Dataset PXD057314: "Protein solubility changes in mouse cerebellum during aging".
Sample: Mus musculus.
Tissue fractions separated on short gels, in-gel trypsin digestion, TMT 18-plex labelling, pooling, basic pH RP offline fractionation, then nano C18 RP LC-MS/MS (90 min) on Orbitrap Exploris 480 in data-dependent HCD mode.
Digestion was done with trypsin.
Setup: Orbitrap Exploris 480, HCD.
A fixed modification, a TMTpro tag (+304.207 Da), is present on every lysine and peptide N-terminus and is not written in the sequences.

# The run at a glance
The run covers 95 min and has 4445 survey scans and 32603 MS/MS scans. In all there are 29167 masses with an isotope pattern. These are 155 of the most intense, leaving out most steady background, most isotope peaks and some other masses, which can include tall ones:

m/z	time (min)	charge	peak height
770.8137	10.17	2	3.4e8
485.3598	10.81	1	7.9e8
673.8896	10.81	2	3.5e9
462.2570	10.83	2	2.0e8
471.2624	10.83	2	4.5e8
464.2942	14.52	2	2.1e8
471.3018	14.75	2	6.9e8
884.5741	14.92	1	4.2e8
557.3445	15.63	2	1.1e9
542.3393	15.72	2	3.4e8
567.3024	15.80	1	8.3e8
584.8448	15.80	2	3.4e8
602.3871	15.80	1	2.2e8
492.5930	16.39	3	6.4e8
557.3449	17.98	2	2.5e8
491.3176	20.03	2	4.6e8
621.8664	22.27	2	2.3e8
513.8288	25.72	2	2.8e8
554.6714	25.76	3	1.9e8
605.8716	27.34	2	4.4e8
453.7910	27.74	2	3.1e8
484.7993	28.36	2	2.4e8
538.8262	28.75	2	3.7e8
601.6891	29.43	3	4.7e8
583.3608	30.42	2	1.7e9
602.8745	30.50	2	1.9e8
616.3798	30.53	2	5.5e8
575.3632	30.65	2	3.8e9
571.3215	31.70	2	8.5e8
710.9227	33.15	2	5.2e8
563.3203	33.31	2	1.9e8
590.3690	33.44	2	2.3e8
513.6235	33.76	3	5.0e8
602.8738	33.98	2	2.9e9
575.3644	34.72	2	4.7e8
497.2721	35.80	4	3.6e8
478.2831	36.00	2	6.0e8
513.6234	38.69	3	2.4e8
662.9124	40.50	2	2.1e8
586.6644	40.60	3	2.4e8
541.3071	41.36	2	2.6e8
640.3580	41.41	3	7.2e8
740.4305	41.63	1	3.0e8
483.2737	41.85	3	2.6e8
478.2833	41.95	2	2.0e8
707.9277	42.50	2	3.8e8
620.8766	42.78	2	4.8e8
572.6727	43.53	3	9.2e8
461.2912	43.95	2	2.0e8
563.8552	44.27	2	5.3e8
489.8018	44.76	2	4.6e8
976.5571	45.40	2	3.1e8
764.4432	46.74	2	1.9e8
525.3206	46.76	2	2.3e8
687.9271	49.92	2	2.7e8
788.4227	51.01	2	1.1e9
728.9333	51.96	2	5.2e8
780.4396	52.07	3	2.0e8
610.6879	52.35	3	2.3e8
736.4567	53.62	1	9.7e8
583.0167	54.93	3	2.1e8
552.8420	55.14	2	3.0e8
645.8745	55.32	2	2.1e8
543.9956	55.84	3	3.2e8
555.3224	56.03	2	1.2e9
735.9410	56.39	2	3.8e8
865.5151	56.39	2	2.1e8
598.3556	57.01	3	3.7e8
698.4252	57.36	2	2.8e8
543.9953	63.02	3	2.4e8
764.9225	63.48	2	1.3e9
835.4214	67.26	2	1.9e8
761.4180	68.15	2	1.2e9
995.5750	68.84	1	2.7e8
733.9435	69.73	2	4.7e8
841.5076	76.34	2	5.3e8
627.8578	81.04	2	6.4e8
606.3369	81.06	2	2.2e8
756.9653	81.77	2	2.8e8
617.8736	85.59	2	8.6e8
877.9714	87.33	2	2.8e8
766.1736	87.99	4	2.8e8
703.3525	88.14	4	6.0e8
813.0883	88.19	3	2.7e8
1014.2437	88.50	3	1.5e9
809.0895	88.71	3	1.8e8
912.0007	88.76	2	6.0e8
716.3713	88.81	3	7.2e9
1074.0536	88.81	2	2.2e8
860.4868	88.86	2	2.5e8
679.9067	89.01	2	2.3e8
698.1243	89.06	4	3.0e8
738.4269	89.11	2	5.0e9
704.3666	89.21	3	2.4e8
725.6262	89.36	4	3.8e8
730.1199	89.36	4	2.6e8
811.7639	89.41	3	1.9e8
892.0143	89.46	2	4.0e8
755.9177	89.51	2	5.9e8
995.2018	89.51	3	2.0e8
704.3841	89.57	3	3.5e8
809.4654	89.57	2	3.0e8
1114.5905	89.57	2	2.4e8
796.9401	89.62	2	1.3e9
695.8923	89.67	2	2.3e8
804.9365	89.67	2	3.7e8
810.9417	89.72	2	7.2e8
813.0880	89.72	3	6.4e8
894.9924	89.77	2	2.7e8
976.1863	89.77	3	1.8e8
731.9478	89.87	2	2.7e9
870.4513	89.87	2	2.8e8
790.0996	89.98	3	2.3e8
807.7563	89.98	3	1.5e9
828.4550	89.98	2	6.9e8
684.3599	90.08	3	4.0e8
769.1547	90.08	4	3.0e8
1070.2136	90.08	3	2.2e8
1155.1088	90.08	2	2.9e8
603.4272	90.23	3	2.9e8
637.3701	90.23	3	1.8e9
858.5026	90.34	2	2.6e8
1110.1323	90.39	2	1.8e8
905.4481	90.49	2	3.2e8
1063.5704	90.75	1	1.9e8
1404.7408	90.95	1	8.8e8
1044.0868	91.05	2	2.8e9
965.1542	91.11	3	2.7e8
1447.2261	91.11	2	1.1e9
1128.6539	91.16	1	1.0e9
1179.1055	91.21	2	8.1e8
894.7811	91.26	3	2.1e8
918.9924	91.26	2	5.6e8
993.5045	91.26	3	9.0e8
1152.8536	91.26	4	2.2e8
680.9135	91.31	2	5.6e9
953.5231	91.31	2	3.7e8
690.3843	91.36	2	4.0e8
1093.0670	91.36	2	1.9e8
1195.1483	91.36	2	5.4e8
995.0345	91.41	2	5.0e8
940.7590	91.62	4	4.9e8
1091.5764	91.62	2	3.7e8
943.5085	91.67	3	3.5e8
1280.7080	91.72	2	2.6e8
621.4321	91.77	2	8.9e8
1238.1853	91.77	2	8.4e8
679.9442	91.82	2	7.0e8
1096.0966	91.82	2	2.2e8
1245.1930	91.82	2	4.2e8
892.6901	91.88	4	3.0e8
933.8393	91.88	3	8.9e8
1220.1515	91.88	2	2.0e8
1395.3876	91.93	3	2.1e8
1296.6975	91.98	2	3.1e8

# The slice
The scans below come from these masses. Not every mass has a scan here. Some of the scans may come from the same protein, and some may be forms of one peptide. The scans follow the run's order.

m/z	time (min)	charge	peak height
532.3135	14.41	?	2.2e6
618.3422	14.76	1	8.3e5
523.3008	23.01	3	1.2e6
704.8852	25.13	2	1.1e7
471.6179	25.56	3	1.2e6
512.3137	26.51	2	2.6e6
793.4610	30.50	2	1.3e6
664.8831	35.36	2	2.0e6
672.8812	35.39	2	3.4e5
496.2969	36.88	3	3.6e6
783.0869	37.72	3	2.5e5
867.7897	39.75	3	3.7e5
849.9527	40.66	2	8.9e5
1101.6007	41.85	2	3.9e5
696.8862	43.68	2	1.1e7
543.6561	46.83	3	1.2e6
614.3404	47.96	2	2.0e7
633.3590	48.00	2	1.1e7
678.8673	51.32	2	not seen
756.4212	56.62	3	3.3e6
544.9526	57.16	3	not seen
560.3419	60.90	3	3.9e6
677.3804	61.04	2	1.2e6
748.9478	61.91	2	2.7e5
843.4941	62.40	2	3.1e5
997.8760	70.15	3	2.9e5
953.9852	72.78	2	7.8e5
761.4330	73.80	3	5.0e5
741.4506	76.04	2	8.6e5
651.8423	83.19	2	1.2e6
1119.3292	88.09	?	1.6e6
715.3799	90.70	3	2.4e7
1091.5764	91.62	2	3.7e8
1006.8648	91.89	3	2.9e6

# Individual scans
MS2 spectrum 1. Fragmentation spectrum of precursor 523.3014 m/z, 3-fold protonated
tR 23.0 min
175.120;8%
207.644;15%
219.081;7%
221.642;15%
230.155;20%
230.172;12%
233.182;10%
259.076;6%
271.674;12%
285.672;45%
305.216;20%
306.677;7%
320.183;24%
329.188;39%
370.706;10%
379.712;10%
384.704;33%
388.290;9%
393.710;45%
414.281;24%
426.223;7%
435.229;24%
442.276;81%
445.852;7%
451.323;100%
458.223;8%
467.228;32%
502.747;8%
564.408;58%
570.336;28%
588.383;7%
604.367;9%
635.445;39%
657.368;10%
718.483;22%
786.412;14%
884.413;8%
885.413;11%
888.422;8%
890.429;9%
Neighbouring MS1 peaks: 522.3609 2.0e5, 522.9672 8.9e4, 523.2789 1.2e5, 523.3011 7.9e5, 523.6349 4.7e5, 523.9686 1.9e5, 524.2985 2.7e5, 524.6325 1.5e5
Assigned peaks:
451.32 y1 +K
564.41 y2 +L
635.45 y3 +A
442.28 b1 +H
221.64 b1++
570.34 b2 +Q
285.67 b2++
657.37 b3 +S
329.19 b3++
786.41 b4 +E
393.71 b4++
467.23 b5++ +M[+15.9949]
502.75 b6++ +A
718.48 y4-CH4SO
320.18 b3-H2O++
384.70 b4-H2O++
458.22 b5-H2O++
414.28 a1
219.08 internal-M[+15.9949]A
305.22 intact tag
Possible peptides:
1. HQSEM[+15.9949]ALK (0.99)
From: Dedicator of cytokinesis protein 9 (Dock9, Q8BIK4)

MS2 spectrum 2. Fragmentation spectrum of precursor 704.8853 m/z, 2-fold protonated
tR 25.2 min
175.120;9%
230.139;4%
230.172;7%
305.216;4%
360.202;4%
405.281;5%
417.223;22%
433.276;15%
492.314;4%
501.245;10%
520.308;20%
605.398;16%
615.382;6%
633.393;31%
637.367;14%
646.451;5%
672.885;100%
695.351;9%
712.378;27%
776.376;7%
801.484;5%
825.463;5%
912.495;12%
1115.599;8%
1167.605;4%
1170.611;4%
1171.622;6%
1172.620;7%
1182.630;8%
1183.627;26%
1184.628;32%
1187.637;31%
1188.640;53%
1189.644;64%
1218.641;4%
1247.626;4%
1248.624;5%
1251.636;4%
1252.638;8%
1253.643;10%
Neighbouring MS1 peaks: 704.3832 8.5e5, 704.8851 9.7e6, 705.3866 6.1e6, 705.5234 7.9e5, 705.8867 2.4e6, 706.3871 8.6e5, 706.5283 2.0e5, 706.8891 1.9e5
Assigned peaks:
175.12 y1 +R
360.20 y3 +NA
776.38 y7
433.28 b1 +Q
520.31 b2 +S
633.39 b3 +I
801.48 b5 +PA
712.38 y7-CH4SO
825.46 y8-CH4SO
912.50 y9-CH4SO
615.38 b3-H2O
405.28 a1
492.31 a2
605.40 a3
672.89 precursor-CH4SO++
305.22 intact tag
Possible peptides:
1. QSIPATM[+15.9949]NAR (0.99)
From: Tenascin-R (Tnr, Q8BYI9)

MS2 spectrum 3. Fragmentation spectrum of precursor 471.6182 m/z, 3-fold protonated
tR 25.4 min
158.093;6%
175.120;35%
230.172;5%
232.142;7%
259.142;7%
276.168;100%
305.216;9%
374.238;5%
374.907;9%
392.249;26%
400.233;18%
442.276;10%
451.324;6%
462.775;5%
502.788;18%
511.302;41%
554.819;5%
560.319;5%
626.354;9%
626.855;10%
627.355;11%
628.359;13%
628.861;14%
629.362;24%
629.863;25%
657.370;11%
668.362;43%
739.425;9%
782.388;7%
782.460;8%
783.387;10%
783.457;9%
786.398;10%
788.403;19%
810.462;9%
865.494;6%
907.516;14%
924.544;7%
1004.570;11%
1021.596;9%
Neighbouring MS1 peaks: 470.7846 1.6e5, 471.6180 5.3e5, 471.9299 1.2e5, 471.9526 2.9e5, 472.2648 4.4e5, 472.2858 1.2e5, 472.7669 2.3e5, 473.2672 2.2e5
Assigned peaks:
175.12 y1 +R
400.23 y3 +PQ
924.54 y8
462.78 y8++
1021.60 y9 +P
511.30 y9++
392.25 b1 +S
158.09 y1-NH3
739.43 y6-NH3
810.46 y7-NH3
907.52 y8-NH3
1004.57 y9-NH3
502.79 y9-NH3++
305.22 intact tag
Possible peptides:
1. SPPASLRPQR (0.80)
2. anything else (0.20)
From: Tyrosyl-DNA phosphodiesterase 1 (Tdp1, Q8BJ37), if the peptide is right

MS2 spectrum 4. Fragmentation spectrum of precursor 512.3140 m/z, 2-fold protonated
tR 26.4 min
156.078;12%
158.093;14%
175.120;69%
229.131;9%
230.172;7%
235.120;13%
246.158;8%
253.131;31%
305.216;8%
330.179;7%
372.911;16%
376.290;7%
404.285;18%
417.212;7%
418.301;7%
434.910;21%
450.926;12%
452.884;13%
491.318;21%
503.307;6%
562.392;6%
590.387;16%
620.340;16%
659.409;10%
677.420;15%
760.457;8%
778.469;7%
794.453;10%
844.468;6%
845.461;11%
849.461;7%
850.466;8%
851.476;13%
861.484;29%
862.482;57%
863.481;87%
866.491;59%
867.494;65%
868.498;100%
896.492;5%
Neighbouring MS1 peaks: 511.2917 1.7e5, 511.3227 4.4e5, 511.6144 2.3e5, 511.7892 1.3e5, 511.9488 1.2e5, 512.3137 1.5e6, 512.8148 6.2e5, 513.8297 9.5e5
Assigned peaks:
175.12 y1 +R
246.16 y2 +A
620.34 y6
404.29 b1 +V
491.32 b2 +S
590.39 b3 +V
677.42 b4 +S
778.47 b5 +T
158.09 y1-NH3
229.13 y2-NH3
330.18 y3-NH3
417.21 y4-NH3
659.41 b4-H2O
760.46 b5-H2O
376.29 a1
562.39 a3
503.31 precursor-H2O++
305.22 intact tag
Possible peptides:
1. VSVSTAR (0.99)
From: Cell adhesion molecule CEACAM5 (Ceacam5, Q3UKK2) (or a close relative)

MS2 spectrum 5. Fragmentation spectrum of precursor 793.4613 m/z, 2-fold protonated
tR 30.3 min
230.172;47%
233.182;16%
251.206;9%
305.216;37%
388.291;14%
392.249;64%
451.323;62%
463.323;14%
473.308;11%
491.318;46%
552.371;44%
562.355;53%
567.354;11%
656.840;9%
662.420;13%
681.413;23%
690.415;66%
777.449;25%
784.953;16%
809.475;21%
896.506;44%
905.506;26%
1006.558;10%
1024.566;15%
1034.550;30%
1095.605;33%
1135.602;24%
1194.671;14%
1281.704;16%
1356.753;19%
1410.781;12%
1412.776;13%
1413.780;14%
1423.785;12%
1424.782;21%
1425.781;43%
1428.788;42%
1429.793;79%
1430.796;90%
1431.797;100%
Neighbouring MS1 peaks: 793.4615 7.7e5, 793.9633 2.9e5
Assigned peaks:
451.32 y1 +K
552.37 y2 +T
681.41 y3 +E
809.48 y4 +Q
896.51 y5 +S
1024.57 y6 +Q
1095.61 y7 +A
1194.67 y8 +V
392.25 b1 +S
491.32 b2 +V
562.36 b3 +A
690.42 b4 +Q
777.45 b5 +S
905.51 b6 +Q
1034.55 b7 +E
1135.60 b8 +T
1006.56 y6-H2O
473.31 b2-H2O
463.32 a2
662.42 a4
784.95 precursor-NH3++
305.22 intact tag
Possible peptides:
1. SVAQSQETK (0.99)
From: Sorting nexin-25 (Snx25, Q3ZT31)

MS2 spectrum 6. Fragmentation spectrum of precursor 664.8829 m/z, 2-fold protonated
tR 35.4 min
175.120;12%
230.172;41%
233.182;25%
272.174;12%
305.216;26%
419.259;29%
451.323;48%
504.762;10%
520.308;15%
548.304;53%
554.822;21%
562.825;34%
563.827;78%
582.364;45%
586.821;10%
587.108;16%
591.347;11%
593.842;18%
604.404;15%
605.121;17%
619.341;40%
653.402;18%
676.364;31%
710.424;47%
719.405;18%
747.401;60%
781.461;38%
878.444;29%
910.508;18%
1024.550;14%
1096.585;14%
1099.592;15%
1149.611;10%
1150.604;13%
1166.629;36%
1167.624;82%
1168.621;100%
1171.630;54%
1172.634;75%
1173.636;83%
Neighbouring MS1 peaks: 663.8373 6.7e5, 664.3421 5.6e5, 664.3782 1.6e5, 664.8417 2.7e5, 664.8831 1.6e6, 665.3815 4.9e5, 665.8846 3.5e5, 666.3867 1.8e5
Assigned peaks:
451.32 y1 +K
582.36 y2 +M
653.40 y3 +A
710.42 y4 +G
781.46 y5 +A
910.51 y6 +E
419.26 b1 +N
548.30 b2 +E
619.34 b3 +A
676.36 b4 +G
747.40 b5 +A
878.44 b6 +M
520.31 a2
591.35 a3
719.41 a5
305.22 intact tag
Possible peptides:
1. NEAGAMK (0.99)
From: Zinc finger CCCH-type antiviral protein 1 (Zc3hav1, Q3UPF5)

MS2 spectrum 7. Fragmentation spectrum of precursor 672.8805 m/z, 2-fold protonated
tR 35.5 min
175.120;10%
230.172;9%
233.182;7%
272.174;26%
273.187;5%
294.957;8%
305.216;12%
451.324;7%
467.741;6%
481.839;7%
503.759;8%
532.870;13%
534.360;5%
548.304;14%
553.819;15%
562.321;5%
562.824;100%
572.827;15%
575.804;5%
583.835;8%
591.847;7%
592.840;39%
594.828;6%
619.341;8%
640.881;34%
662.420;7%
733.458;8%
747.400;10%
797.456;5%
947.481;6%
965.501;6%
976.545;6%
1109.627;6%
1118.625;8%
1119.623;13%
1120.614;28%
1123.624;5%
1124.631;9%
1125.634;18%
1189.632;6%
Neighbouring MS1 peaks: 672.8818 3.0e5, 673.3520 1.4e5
Compared with scan 6, this peptide measures about 16.00 Da heavier. The peaks in common include scan 6's b2, b3, b5 and y1. Moved by the same mass: scan 6's y5 to 797.46.
Assigned peaks:
451.32 y1 +K
797.46 y5
548.30 b2 +NE
619.34 b3 +A
747.40 b5 +GA
534.36 y2-CH4SO
662.42 y4-CH4SO
733.46 y5-CH4SO
640.88 precursor-CH4SO++
305.22 intact tag
Possible peptides:
1. NEAGAM[+15.9949]K (0.90)
From: Zinc finger CCCH-type antiviral protein 1 (Zc3hav1, Q3UPF5)

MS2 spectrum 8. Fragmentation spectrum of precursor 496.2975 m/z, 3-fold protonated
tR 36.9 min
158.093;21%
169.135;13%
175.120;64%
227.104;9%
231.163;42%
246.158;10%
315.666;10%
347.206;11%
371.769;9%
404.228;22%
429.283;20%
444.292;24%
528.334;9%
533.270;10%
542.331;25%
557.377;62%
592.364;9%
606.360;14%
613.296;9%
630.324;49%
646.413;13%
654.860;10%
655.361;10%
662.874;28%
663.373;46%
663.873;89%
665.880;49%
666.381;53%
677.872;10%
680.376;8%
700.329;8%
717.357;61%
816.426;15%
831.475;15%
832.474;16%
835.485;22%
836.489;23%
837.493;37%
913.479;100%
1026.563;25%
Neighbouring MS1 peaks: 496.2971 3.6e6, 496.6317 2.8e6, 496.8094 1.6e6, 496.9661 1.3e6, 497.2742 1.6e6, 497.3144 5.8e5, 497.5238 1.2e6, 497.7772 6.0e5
Assigned peaks:
175.12 y1 +R
404.23 y3 +QT
533.27 y4 +E
630.32 y5 +P
315.67 y5++
717.36 y6 +S
816.43 y7 +V
913.48 y8 +P
1026.56 y9 +I
231.16 b1++ +R
429.28 b5++
542.33 b7++ +PE
606.36 b8++ +Q
158.09 y1-NH3
613.30 y5-NH3
700.33 y6-NH3
557.38 b2-NH3
227.10 internal-PE
Possible peptides:
1. RIPVSPEQTR (0.99)
From: Actin-related protein 8 (Actr8, Q8R2S9)

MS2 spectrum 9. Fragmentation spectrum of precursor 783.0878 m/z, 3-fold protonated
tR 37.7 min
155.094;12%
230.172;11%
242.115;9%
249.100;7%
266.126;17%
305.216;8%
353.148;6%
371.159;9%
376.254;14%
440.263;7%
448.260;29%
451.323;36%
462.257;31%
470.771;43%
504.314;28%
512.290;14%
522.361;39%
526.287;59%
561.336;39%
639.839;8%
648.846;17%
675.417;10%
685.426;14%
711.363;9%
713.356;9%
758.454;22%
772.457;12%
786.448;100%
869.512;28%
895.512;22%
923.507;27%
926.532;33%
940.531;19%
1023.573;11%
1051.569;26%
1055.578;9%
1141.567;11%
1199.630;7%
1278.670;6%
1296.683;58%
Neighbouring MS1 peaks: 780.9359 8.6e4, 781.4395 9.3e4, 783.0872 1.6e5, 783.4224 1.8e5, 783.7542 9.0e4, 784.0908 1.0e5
Assigned peaks:
451.32 y1 +K
522.36 y2 +A
685.43 y3 +Y
772.46 y4 +S
869.51 y5 +P
926.53 y6 +G
1055.58 y7 +E
1199.63 y9 +GS
1296.68 y10 +P
648.85 y10++
376.25 b1 +A
504.31 b2 +Q
561.34 b3 +G
786.45 b5 +PQ
923.51 b6 +H
462.26 b6++
1051.57 b7 +Q
526.29 b7++
711.36 b11++
1278.67 y10-H2O
639.84 y10-H2O++
758.45 a5
895.51 a6
1023.57 a7
242.12 internal-PGS
266.13 internal-QH
371.16 internal-PGSE
305.22 intact tag
Possible peptides:
1. AQGPQHQPGSEGPSYAK (0.99)
From: Mitochondrial import inner membrane translocase subunit TIM50 (Timm50, Q9D880)

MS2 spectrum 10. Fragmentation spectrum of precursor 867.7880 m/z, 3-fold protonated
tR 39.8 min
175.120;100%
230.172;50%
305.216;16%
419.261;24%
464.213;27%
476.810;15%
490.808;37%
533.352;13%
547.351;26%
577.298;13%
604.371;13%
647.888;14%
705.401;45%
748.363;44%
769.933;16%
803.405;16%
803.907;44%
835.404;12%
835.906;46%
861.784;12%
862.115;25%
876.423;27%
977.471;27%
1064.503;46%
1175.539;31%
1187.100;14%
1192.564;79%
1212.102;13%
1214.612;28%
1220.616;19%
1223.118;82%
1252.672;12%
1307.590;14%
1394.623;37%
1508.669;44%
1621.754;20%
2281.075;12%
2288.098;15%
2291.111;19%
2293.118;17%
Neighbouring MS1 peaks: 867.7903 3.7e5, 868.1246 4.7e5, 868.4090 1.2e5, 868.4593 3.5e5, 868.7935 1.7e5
Assigned peaks:
175.12 y1 +R
464.21 y4 +SSD
577.30 y5 +I
748.36 y7 +GN
876.42 y8 +Q
977.47 y9 +T
1064.50 y10 +S
1192.56 y11 +Q
1307.59 y12 +D
1394.62 y13 +S
1508.67 y14 +N
1621.75 y15 +I
419.26 b1 +N
490.81 b3++ +KE
547.35 b4++ +I
604.37 b5++ +N
647.89 b6++ +S
705.40 b7++ +D
1175.54 y11-NH3
861.78 precursor-H2O+++
862.12 precursor-NH3+++
305.22 intact tag
Possible peptides:
1. NKEINSDQSTQGNISSDR (0.99)
From: Sister chromatid cohesion protein PDS5 homolog A (Pds5a, Q6A026)

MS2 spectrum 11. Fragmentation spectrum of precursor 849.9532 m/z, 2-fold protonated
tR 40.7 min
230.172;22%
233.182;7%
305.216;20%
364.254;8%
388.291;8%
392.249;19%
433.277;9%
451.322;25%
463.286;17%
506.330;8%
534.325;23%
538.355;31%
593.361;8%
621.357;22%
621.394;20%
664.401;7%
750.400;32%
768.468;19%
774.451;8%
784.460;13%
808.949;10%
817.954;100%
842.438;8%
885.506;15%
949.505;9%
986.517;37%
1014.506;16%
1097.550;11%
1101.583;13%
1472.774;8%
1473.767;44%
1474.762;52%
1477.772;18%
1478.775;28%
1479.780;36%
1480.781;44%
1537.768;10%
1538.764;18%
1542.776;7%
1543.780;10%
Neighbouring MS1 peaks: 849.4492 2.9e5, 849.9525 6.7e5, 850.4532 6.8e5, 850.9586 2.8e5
Assigned peaks:
451.32 y1 +K
538.36 y2 +S
949.51 y5 +TYM[+15.9949]
392.25 b1 +S
463.29 b2 +A
534.33 b3 +A
621.36 b4 +S
750.40 b5 +E
1014.51 b7 +TY
621.39 y3-CH4SO
784.46 y4-CH4SO
885.51 y5-CH4SO
1101.58 y7-CH4SO
1097.55 b8-CH4SO
364.25 a1
506.33 a3
593.36 a4
986.52 a7
817.95 precursor-CH4SO++
305.22 intact tag
Possible peptides:
1. SAASETYM[+15.9949]SK (0.99)
From: SLIT-ROBO Rho GTPase-activating protein 3 (Srgap3, Q812A2)

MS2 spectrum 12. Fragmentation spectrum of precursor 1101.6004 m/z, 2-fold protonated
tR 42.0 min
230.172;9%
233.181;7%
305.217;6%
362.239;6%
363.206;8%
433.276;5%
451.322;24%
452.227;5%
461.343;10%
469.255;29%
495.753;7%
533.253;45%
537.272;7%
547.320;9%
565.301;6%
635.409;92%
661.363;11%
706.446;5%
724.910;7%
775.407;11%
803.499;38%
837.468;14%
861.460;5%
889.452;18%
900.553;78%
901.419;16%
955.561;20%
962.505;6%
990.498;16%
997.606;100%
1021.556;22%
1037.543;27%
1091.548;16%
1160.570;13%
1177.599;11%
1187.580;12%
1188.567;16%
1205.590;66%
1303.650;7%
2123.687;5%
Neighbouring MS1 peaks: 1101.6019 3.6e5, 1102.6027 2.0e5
Assigned peaks:
451.32 y1 +K
635.41 y3 +PS
706.45 y4 +A
803.50 y5 +P
900.55 y6 +P
997.61 y7 +P
362.24 b1 +G
433.28 b2 +A
547.32 b3 +N
661.36 b4 +N
775.41 b5 +N
889.45 b6 +N
990.50 b7 +T
1091.55 b8 +T
1205.59 b9 +N
1187.58 b9-H2O
1188.57 b9-NH3
861.46 a6
962.51 a7
1177.60 a9
363.21 internal-PPPA
305.22 intact tag
Possible peptides:
1. GANNNNTTNPPPAPSK (0.99)
From: Glycine receptor subunit alpha-1 (Glra1, Q64018)

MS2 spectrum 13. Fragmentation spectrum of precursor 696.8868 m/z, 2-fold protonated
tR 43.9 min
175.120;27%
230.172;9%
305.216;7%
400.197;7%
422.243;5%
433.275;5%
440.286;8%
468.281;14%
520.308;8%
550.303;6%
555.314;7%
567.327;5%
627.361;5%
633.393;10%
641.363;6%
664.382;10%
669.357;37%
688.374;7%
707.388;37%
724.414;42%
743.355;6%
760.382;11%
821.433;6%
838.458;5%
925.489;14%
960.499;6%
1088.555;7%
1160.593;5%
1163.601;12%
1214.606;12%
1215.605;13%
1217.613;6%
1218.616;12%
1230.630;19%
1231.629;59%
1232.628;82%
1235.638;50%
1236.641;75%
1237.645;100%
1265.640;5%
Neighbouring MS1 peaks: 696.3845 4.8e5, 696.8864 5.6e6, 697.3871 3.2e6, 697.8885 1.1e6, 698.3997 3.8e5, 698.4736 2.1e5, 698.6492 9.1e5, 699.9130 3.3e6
Compared with scan 2, this peptide measures about 16.00 Da lighter. Recurring here: scan 2's b1, b2, b3 and y1. Moved by the same mass: that scan's y7 to 760.38.
Assigned peaks:
175.12 y1 +R
760.38 y7
960.50 y9 +SI
433.28 b1 +Q
520.31 b2 +S
633.39 b3 +I
743.36 y7-NH3
688.37 precursor-NH3++
305.22 intact tag
Possible peptides:
1. QSIPATMNAR (0.90)
From: Tenascin-R (Tnr, Q8BYI9)

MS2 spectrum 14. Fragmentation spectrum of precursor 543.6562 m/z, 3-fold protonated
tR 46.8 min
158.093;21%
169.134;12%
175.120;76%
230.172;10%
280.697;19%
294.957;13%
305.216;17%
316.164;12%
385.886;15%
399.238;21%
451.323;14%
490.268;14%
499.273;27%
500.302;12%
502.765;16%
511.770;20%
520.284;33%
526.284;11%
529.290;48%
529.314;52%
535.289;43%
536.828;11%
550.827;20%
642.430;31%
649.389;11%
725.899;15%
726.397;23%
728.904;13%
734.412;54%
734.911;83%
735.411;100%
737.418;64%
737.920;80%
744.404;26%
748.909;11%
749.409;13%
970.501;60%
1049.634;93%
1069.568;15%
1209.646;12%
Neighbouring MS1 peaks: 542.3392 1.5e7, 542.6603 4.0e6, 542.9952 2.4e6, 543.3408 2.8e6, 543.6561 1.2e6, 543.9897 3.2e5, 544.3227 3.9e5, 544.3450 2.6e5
Assigned peaks:
175.12 y1 +R
529.31 y5
744.40 y7 +NT
970.50 y9 +PE
1069.57 y10 +V
535.29 y10++
280.70 b2++ +VR
500.30 b6++
550.83 b7++ +T
158.09 y1-NH3
316.16 y3-NH3
726.40 y7-H2O
526.28 y10-H2O++
642.43 b3-NH3
305.22 intact tag
Possible peptides:
1. VRVPENTPVGTR (0.99)
From: MKIAA0327 splice variant 1 (Pcdhga2, Q8CHE5)

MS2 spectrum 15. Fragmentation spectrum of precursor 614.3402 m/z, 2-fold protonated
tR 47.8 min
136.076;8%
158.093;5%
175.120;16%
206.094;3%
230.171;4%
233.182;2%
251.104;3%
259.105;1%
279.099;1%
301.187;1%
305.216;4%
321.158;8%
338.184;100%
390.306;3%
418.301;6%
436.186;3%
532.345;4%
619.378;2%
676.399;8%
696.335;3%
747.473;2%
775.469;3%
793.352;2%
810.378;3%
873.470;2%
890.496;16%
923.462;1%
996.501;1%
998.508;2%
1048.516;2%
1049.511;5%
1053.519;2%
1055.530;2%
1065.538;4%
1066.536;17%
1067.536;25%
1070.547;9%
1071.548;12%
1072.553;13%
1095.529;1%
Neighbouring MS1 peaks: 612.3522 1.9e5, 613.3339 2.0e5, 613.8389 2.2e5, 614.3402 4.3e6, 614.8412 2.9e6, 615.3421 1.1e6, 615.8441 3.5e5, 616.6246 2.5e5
Assigned peaks:
175.12 y1 +R
338.18 y2 +Y
696.34 y6
810.38 y7 +N
418.30 b1 +L
532.35 b2 +N
619.38 b3 +S
676.40 b4 +G
775.47 b5 +V
890.50 b6 +D
158.09 y1-NH3
321.16 y2-NH3
436.19 y3-NH3
793.35 y7-NH3
873.47 b6-NH3
390.31 a1
747.47 a5
251.10 internal-DY-CO
259.11 internal-NSG
279.10 internal-DY
136.08 imm Y
305.22 intact tag
Possible peptides:
1. LNSGVDYR (0.99)
From: U6 snRNA-associated Sm-like protein LSm6 (Lsm6, P62313)

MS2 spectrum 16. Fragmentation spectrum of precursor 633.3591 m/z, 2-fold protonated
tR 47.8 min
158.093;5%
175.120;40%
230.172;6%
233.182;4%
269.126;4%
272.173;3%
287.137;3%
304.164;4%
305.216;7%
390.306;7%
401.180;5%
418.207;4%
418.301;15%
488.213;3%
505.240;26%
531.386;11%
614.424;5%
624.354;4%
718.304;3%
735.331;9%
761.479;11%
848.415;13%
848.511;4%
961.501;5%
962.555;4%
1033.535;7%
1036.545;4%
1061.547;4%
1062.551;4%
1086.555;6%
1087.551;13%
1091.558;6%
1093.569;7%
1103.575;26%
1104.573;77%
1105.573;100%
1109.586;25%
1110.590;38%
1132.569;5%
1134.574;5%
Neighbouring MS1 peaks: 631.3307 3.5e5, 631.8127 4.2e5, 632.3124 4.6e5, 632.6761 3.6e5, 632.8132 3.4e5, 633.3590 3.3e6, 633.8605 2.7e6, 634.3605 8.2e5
Assigned peaks:
175.12 y1 +R
304.16 y2 +E
418.21 y3 +N
505.24 y4 +S
735.33 y6 +TE
848.42 y7 +L
418.30 b1 +L
531.39 b2 +L
761.48 b4 +TE
848.51 b5 +S
962.56 b6 +N
158.09 y1-NH3
287.14 y2-NH3
401.18 y3-NH3
488.21 y4-NH3
718.30 y6-NH3
614.42 b3-H2O
390.31 a1
624.35 precursor-H2O++
305.22 intact tag
Possible peptides:
1. LLTESNER (0.75)
2. ILTESNER (0.20)
From: Liprin-alpha-2 (Ppfia2, Q8BSS9) (or a close relative)

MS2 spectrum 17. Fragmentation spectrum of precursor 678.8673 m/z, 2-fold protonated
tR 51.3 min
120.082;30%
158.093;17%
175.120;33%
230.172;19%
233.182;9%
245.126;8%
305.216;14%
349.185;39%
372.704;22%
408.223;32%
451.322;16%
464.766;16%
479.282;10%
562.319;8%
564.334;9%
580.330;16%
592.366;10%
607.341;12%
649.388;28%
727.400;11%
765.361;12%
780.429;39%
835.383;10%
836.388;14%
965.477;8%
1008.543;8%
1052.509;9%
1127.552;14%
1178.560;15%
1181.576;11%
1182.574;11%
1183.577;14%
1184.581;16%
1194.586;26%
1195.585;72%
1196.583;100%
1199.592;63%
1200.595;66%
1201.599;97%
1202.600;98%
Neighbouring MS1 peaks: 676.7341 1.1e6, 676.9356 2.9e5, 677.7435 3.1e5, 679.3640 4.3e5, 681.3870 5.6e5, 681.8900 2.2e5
Assigned peaks:
175.12 y1 +R
349.19 y3 +SS
765.36 y7
965.48 y9 +SL
479.28 b2 +SS
592.37 b3 +L
649.39 b4 +G
780.43 b5 +M
1008.54 b7 +VE
158.09 y1-NH3
245.13 y2-NH3
305.22 intact tag
Possible peptides:
1. SSLGMVESSR (0.99)
From: GATOR2 complex protein MIOS (Mios, Q8VE19)

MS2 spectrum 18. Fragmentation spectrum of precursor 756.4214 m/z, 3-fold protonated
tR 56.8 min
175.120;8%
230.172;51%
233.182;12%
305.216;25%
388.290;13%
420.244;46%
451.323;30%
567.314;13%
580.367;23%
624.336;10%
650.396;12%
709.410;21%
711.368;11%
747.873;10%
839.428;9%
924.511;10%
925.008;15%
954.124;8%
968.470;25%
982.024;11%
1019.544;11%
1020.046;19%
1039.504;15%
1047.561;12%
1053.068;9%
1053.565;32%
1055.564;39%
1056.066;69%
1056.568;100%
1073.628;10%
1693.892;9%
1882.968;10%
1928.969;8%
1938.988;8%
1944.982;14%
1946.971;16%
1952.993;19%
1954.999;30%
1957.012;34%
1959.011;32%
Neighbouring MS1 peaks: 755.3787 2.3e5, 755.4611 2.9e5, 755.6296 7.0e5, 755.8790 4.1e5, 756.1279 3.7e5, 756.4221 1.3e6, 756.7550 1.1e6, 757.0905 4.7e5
Assigned peaks:
451.32 y1 +K
580.37 y2 +E
709.41 y3 +E
650.40 y6++ +ASK
924.51 y11++
420.24 b1 +D
567.31 b2 +F
624.34 b3 +G
711.37 b4 +S
839.43 b5 +Q
968.47 b6 +E
1039.50 b7 +A
305.22 intact tag
925.01 y11++ isotope
Possible peptides:
1. DFGSQEASKEEK (0.99)
From: von Willebrand factor A domain-containing protein 5A (Vwa5a, Q99KC8)

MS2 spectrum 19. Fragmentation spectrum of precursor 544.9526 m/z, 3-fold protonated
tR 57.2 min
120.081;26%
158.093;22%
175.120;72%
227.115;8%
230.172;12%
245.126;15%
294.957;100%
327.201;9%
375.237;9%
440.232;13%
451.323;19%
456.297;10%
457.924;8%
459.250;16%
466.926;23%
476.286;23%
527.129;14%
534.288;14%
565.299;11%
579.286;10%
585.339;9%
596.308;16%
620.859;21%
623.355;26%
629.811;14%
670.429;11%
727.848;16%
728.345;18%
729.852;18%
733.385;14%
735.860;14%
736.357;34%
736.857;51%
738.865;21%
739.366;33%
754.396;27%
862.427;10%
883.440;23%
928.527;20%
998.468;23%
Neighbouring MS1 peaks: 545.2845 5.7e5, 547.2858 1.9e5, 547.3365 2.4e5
Assigned peaks:
175.12 y1 +R
375.24 y3 +LS
476.29 y4 +T
623.36 y5 +F
754.40 y6 +M
883.44 y7 +E
998.47 y8 +D
440.23 b5++
579.29 b7++ +MF
629.81 b8++ +T
158.09 y1-NH3
245.13 y2-NH3
733.39 b4-NH3
862.43 b5-NH3
120.08 imm F
Possible peptides:
1. SSRDEMFTLSR (0.99)
From: Myosin-14 (Myh14, Q6URW6)

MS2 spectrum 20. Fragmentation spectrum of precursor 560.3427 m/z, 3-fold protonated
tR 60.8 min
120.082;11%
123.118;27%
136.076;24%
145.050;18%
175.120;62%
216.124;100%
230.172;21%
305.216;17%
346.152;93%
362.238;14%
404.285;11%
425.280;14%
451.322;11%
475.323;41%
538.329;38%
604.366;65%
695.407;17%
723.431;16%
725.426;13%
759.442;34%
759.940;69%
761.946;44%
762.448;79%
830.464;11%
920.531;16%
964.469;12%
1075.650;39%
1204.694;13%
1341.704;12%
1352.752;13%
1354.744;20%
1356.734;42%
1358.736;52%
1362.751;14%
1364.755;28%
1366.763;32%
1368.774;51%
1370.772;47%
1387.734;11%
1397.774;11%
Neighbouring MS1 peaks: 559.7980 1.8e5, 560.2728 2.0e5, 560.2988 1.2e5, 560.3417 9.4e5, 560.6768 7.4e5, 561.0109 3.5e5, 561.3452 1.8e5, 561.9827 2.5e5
Assigned peaks:
175.12 y1 +R
425.28 y4++ +EKL
1075.65 y6 +PE
538.33 y6++
1204.69 y7 +E
362.24 b1 +G
475.32 b2 +L
604.37 b3 +E
830.46 b5 +PE
305.22 intact tag
Possible peptides:
1. GLEPEEKLR (0.99)
From: Putative gag-pol protein (gag-pol, A0A346I7J8)

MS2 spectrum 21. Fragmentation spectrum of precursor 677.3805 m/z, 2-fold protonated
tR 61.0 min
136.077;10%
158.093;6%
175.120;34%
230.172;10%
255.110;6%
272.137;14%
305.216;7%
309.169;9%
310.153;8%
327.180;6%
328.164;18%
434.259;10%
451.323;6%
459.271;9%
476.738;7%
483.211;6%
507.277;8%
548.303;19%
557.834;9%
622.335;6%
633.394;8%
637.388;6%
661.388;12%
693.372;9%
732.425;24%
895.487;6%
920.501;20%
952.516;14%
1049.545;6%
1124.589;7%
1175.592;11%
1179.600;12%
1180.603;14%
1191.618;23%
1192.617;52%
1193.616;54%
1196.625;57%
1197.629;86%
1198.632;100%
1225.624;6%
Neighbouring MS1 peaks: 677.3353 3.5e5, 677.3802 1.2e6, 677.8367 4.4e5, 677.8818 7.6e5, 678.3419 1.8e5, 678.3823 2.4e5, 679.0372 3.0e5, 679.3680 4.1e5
Assigned peaks:
175.12 y1 +R
459.27 y4 +GLN
622.34 y5 +Y
693.37 y6 +A
920.50 y8 +NI
434.26 b1 +E
548.30 b2 +N
661.39 b3 +I
732.43 b4 +A
895.49 b5 +Y
952.52 b6 +G
158.09 y1-NH3
272.14 y2-NH3
633.39 a3
136.08 imm Y
305.22 intact tag
Possible peptides:
1. ENIAYGLNR (0.99)
From: Antigen peptide transporter 1 (Tap1, P21958)

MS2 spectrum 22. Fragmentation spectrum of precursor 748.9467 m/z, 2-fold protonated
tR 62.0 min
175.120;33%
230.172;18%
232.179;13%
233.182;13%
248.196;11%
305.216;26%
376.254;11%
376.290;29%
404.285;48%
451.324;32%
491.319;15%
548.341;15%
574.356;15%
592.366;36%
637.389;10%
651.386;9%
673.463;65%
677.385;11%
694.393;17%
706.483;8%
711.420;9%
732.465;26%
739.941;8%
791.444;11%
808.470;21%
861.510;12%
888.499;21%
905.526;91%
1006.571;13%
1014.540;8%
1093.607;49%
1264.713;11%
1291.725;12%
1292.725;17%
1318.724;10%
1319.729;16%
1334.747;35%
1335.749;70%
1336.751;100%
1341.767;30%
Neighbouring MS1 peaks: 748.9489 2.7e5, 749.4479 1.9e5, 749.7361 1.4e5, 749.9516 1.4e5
Assigned peaks:
175.12 y1 +R
711.42 y7
808.47 y8 +P
905.53 y9 +P
1006.57 y10 +T
1093.61 y11 +S
404.29 b1 +V
491.32 b2 +S
592.37 b3 +T
694.39 y7-NH3
791.44 y8-NH3
888.50 y9-NH3
574.36 b3-H2O
376.29 a1
739.94 precursor-H2O++
305.22 intact tag
Possible peptides:
1. VSTPPPPGTAIR (0.99)
From: Tumor protein p73 (Tp73, Q9JJP2)

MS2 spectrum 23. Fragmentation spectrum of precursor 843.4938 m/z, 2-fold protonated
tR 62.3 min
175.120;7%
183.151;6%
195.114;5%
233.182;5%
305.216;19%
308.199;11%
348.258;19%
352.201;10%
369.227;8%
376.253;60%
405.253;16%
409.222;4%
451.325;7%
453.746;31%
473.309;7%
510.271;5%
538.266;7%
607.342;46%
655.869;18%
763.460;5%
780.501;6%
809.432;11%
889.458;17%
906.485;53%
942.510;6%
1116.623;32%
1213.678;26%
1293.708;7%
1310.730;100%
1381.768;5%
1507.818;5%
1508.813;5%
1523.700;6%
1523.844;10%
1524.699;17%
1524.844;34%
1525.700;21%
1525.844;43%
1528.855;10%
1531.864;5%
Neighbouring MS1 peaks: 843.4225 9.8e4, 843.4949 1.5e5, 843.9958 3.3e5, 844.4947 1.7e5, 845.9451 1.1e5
Assigned peaks:
175.12 y1 +R
369.23 y3 +PP
809.43 y8
906.49 y9 +P
453.75 y9++
1116.62 y11 +PI
1213.68 y12 +P
607.34 y12++
1310.73 y13 +P
655.87 y13++
376.25 b1 +A
473.31 b2 +P
780.50 b5 +PPI
352.20 y3-NH3
889.46 y9-NH3
1293.71 y13-NH3
348.26 a1
195.11 internal-PP
308.20 internal-PPI
405.25 internal-PPPI
538.27 internal-PPGSQA
305.22 intact tag
Possible peptides:
1. APPPIPPGSQAPPR (0.99)
From: Disks large-associated protein 3 (Dlgap3, Q6PFD5)

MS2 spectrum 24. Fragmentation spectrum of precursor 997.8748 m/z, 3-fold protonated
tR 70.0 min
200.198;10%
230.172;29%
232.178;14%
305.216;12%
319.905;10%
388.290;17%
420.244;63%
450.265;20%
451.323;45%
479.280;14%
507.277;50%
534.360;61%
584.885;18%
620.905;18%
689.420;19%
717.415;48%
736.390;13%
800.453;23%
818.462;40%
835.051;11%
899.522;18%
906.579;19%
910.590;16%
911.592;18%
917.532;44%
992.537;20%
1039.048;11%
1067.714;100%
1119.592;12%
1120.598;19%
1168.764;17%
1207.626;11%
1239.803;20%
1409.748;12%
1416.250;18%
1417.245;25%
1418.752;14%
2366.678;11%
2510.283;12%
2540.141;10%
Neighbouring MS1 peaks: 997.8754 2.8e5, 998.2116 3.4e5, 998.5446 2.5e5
Assigned peaks:
451.32 y1 +K
1067.71 y4 +PSK
534.36 y4++
1168.76 y5 +T
584.89 y5++
1239.80 y6 +A
420.24 b1 +D
507.28 b2 +S
717.42 b4 +PI
818.46 b5 +T
917.53 b6 +V
1119.59 b8 +SD
800.45 b5-H2O
899.52 b6-H2O
479.28 a2
689.42 a4
305.22 intact tag
Possible peptides:
1. DSPITVSDSSESNEATPSKK (0.99)
From: NACHT and WD repeat domain-containing protein 2 (Nwd2, Q6P5U7)

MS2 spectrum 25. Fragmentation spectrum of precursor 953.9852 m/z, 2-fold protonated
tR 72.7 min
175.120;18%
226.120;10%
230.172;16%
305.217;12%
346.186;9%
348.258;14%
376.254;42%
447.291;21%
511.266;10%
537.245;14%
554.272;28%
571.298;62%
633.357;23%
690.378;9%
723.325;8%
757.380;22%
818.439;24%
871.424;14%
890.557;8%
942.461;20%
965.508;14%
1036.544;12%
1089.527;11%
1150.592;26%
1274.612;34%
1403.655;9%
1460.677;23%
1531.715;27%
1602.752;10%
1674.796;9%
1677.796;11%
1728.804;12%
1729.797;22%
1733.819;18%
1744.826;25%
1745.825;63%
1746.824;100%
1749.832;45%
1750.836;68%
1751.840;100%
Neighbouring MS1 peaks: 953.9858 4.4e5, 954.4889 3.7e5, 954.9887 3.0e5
Assigned peaks:
175.12 y1 +R
346.19 y3 +GN
571.30 y5 +PQ
757.38 y6 +W
871.42 y7 +N
942.46 y8 +A
1089.53 y9 +F
1274.61 y11 +GQ
1403.66 y12 +E
1460.68 y13 +G
1531.72 y14 +A
376.25 b1 +A
447.29 b2 +A
633.36 b4 +GE
690.38 b5 +G
818.44 b6 +Q
965.51 b7 +F
1036.54 b8 +A
1150.59 b9 +N
554.27 y5-NH3
348.26 a1
226.12 internal-PQ
305.22 intact tag
Possible peptides:
1. AAGEGQFANWPQGNR (0.99)
From: Putative gag-pol protein (gag-pol, A0A346I7J8)

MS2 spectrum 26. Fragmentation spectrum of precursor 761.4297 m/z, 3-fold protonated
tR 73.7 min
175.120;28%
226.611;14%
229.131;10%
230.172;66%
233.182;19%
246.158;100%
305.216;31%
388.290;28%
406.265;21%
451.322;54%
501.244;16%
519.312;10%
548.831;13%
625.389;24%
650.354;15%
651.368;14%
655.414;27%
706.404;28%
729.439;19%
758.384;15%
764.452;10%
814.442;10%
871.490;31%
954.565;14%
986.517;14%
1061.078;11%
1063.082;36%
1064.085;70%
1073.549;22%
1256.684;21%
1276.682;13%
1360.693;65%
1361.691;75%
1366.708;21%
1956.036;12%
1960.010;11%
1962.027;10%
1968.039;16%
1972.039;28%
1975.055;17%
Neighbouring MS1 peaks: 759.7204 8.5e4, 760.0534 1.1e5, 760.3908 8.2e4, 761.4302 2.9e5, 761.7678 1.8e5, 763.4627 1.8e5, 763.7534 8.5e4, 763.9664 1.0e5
Assigned peaks:
451.32 y1 +K
655.41 y3 +GF
871.49 y5 +SE
986.52 y6 +D
1073.55 y7 +S
406.27 b1 +T
548.83 b4++ +EEK
706.40 b7++ +ISD
814.44 b9++ +SE
305.22 intact tag
Possible peptides:
1. TEEKISDSEGFK (0.90)
From: Splicing factor, proline- and glutamine-rich (Sfpq, Q8VIJ6)

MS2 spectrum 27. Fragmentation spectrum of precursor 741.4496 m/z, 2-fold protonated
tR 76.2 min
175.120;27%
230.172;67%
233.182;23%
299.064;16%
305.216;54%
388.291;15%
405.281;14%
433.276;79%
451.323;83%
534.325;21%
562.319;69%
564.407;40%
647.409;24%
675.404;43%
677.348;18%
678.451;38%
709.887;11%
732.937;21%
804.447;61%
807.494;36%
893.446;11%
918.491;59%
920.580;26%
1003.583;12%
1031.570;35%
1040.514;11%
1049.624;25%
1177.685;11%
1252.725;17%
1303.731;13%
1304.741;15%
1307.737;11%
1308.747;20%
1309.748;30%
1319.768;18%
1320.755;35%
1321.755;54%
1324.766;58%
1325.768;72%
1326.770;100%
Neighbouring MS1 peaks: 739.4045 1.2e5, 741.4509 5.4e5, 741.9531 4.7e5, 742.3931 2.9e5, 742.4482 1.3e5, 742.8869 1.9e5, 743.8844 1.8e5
Assigned peaks:
451.32 y1 +K
564.41 y2 +L
678.45 y3 +N
807.49 y4 +E
920.58 y5 +L
1049.62 y6 +E
433.28 b1 +Q
562.32 b2 +E
675.40 b3 +L
804.45 b4 +E
918.49 b5 +N
1031.57 b6 +L
405.28 a1
534.33 a2
647.41 a3
1003.58 a6
732.94 precursor-NH3++
305.22 intact tag
Possible peptides:
1. QELENLK (0.99)
From: Pericentrin (Pcnt, P48725) (or a close relative)

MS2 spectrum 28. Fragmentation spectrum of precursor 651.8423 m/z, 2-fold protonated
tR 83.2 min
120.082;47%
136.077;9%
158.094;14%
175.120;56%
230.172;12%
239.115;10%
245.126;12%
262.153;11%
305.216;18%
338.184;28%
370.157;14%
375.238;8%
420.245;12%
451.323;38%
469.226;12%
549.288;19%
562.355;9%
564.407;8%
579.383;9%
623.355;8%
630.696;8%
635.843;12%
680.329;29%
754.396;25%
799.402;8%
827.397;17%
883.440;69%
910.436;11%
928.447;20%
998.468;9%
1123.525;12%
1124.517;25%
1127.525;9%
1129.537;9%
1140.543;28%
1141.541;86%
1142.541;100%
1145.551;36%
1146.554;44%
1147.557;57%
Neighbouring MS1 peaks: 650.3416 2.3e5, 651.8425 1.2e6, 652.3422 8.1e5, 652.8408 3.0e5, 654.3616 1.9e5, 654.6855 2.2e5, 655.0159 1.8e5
Compared with scan 19, this peptide measures about 330.17 Da lighter. Recurring here: scan 19's y1, y3, y5, y6 and y7.
Assigned peaks:
175.12 y1 +R
262.15 y2 +S
375.24 y3 +L
623.36 y5 +FT
754.40 y6 +M
883.44 y7 +E
420.25 b1 +D
549.29 b2 +E
680.33 b3 +M
827.40 b4 +F
928.45 b5 +T
158.09 y1-NH3
245.13 y2-NH3
910.44 b5-H2O
799.40 a4
120.08 imm F
305.22 intact tag
Possible peptides:
1. DEMFTLSR (0.99)
From: Myosin-14 (Myh14, Q6URW6)

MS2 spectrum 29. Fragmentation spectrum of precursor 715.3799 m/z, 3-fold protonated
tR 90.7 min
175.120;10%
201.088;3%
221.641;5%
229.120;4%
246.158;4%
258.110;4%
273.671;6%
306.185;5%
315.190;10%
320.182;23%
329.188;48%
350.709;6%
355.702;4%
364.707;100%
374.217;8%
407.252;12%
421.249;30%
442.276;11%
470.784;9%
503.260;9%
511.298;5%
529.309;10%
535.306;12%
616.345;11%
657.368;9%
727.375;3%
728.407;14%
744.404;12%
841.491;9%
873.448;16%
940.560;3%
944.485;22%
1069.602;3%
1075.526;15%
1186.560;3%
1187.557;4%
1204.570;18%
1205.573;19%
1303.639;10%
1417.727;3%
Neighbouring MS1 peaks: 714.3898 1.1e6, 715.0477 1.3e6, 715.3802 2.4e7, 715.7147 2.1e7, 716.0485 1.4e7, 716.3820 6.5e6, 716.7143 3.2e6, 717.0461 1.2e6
Assigned peaks:
175.12 y1 +R
246.16 y2 +A
374.22 y3 +Q
503.26 y4 +E
616.35 y5 +L
744.40 y6 +Q
873.45 y7 +E
944.49 y8 +A
1075.53 y9 +M
1204.57 y10 +E
1303.64 y11 +V
442.28 b1 +H
221.64 b1++
529.31 b2 +S
657.37 b3 +Q
329.19 b3++
728.41 b4 +A
364.71 b4++
841.49 b5 +L
421.25 b5++
940.56 b6 +V
470.78 b6++
1069.60 b7 +E
535.31 b7++
727.38 y6-NH3
1186.56 y10-H2O
511.30 b2-H2O
320.18 b3-H2O++
355.70 b4-H2O++
201.09 internal-AE
229.12 internal-VE
258.11 internal-EQ
1187.56 y10-H2O isotope
1205.57 y10 isotope
Possible peptides:
1. HSQALVEMAEQLEQAR (0.99)
From: Myosin-14 (Myh14, Q6URW6)

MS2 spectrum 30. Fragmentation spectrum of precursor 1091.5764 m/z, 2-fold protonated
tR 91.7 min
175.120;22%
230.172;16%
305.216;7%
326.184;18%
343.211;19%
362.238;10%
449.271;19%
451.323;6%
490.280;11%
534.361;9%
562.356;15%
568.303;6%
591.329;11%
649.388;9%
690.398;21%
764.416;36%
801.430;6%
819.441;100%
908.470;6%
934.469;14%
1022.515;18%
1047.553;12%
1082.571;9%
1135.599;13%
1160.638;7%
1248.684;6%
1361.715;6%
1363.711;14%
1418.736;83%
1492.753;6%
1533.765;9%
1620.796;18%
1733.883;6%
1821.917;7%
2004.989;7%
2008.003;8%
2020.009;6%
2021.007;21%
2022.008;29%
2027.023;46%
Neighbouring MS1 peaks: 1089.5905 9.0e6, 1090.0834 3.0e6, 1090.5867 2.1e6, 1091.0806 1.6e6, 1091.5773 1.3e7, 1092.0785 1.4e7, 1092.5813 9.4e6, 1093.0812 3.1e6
Assigned peaks:
175.12 y1 +R
343.21 y3 +PA
490.28 y4 +F
591.33 y5 +T
690.40 y6 +V
819.44 y7 +E
934.47 y8 +D
1047.55 y9 +L
1160.64 y10 +I
1361.72 y12 +SN
1418.74 y13 +G
1533.77 y14 +D
1620.80 y15 +S
1733.88 y16 +I
362.24 b1 +G
449.27 b2 +S
562.36 b3 +I
649.39 b4 +S
764.42 b5 +D
908.47 b7 +GS
1022.52 b8 +N
1135.60 b9 +I
1248.68 b10 +L
1363.71 b11 +D
1492.75 b12 +E
326.18 y3-NH3
801.43 y7-H2O
1821.92 b15-H2O
534.36 a3
1082.57 precursor-H2O++
305.22 intact tag
Possible peptides:
1. GSISDGSNILDEVTFPAR (0.99)
From: Membrane protein MLC1 (Mlc1, Q8VHK5)

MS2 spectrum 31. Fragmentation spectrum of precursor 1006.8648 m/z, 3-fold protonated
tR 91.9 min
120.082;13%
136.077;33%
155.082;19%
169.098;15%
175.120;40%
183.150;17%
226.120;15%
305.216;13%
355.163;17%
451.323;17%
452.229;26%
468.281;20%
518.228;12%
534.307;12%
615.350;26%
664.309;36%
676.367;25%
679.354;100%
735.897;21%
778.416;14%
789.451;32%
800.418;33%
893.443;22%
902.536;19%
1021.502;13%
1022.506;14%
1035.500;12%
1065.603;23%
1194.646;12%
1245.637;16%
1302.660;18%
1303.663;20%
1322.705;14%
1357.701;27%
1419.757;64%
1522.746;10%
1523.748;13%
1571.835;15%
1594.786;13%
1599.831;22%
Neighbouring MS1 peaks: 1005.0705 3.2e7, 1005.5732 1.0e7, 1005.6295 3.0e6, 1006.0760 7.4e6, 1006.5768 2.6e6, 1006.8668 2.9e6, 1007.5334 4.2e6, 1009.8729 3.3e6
Assigned peaks:
175.12 y1 +R
676.37 y6
789.45 y7 +I
902.54 y8 +I
1065.60 y9 +Y
1194.65 y10 +E
1322.71 y12 +GA
1419.76 y13 +P
1357.70 b9
679.35 b9++
735.90 b10++ +L
1599.83 b11 +E
800.42 b11++
1571.84 a11
155.08 internal-PG
226.12 internal-PGA
355.16 internal-EPGA
518.23 internal-PGAEY
136.08 imm Y
305.22 intact tag
Possible peptides:
1. DRTSYTLTDLEPGAEYIISITAER (0.90)
From: Tenascin-R (Tnr, Q8BYI9)

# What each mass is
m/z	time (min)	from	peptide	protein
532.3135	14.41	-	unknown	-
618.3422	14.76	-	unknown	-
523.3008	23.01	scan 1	HQSEM[+15.9949]ALK	Dock9
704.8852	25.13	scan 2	QSIPATM[+15.9949]NAR	Tnr
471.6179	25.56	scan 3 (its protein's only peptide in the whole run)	SPPASLRPQR (uncertain)	Tdp1, if the peptide is right (rests on one peptide)
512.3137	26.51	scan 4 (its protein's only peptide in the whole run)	VSVSTAR	Ceacam5 (or a close relative) (rests on one peptide)
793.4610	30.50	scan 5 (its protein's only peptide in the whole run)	SVAQSQETK	Snx25 (rests on one peptide)
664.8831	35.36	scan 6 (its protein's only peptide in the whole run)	NEAGAMK	Zc3hav1 (rests on one peptide)
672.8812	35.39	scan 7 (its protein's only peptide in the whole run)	NEAGAM[+15.9949]K	Zc3hav1 (rests on one peptide)
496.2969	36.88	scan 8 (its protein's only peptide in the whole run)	RIPVSPEQTR	Actr8 (rests on one peptide)
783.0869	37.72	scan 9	AQGPQHQPGSEGPSYAK	Timm50
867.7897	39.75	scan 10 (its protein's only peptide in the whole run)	NKEINSDQSTQGNISSDR	Pds5a (rests on one peptide)
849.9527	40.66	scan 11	SAASETYM[+15.9949]SK	Srgap3
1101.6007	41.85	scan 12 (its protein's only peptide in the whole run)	GANNNNTTNPPPAPSK	Glra1 (rests on one peptide)
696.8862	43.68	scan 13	QSIPATMNAR	Tnr
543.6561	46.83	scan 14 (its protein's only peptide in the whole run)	VRVPENTPVGTR	Pcdhga2 (rests on one peptide)
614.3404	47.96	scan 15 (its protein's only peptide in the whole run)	LNSGVDYR	Lsm6 (rests on one peptide)
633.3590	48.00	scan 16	LLTESNER (I or L uncertain)	Ppfia2 (or a close relative)
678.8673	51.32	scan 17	SSLGMVESSR	Mios
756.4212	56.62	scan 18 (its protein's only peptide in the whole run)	DFGSQEASKEEK	Vwa5a (rests on one peptide)
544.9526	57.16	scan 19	SSRDEMFTLSR	Myh14
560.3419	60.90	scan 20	GLEPEEKLR	gag-pol
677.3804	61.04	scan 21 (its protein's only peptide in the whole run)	ENIAYGLNR	Tap1 (rests on one peptide)
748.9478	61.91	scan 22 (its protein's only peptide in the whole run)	VSTPPPPGTAIR	Tp73 (rests on one peptide)
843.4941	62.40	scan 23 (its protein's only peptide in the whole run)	APPPIPPGSQAPPR	Dlgap3 (rests on one peptide)
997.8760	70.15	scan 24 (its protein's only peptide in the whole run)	DSPITVSDSSESNEATPSKK	Nwd2 (rests on one peptide)
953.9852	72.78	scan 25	AAGEGQFANWPQGNR	gag-pol
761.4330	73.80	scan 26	TEEKISDSEGFK	Sfpq
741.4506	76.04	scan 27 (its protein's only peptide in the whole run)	QELENLK	Pcnt (or a close relative) (rests on one peptide)
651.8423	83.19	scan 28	DEMFTLSR	Myh14
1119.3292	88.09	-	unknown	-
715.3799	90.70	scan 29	HSQALVEMAEQLEQAR	Myh14
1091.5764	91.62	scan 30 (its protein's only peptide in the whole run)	GSISDGSNILDEVTFPAR	Mlc1 (rests on one peptide)
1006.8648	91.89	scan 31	DRTSYTLTDLEPGAEYIISITAER	Tnr

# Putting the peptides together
- Scans 2, 13 and 31: 2 peptides of Tenascin-R (Tnr, Q8BYI9). These scans cover residues 674-683 and 735-758 of its 1358 residues.
- Scans 19, 28 and 29: 3 peptides of Myosin-14 (Myh14, Q6URW6). These scans cover residues 1222-1237 and 1687-1697 of its 2000 residues.
- Scans 20 and 25: 2 peptides of Putative gag-pol protein (gag-pol, A0A346I7J8). These scans cover residues 65-73 and 141-155 of its 1067 residues.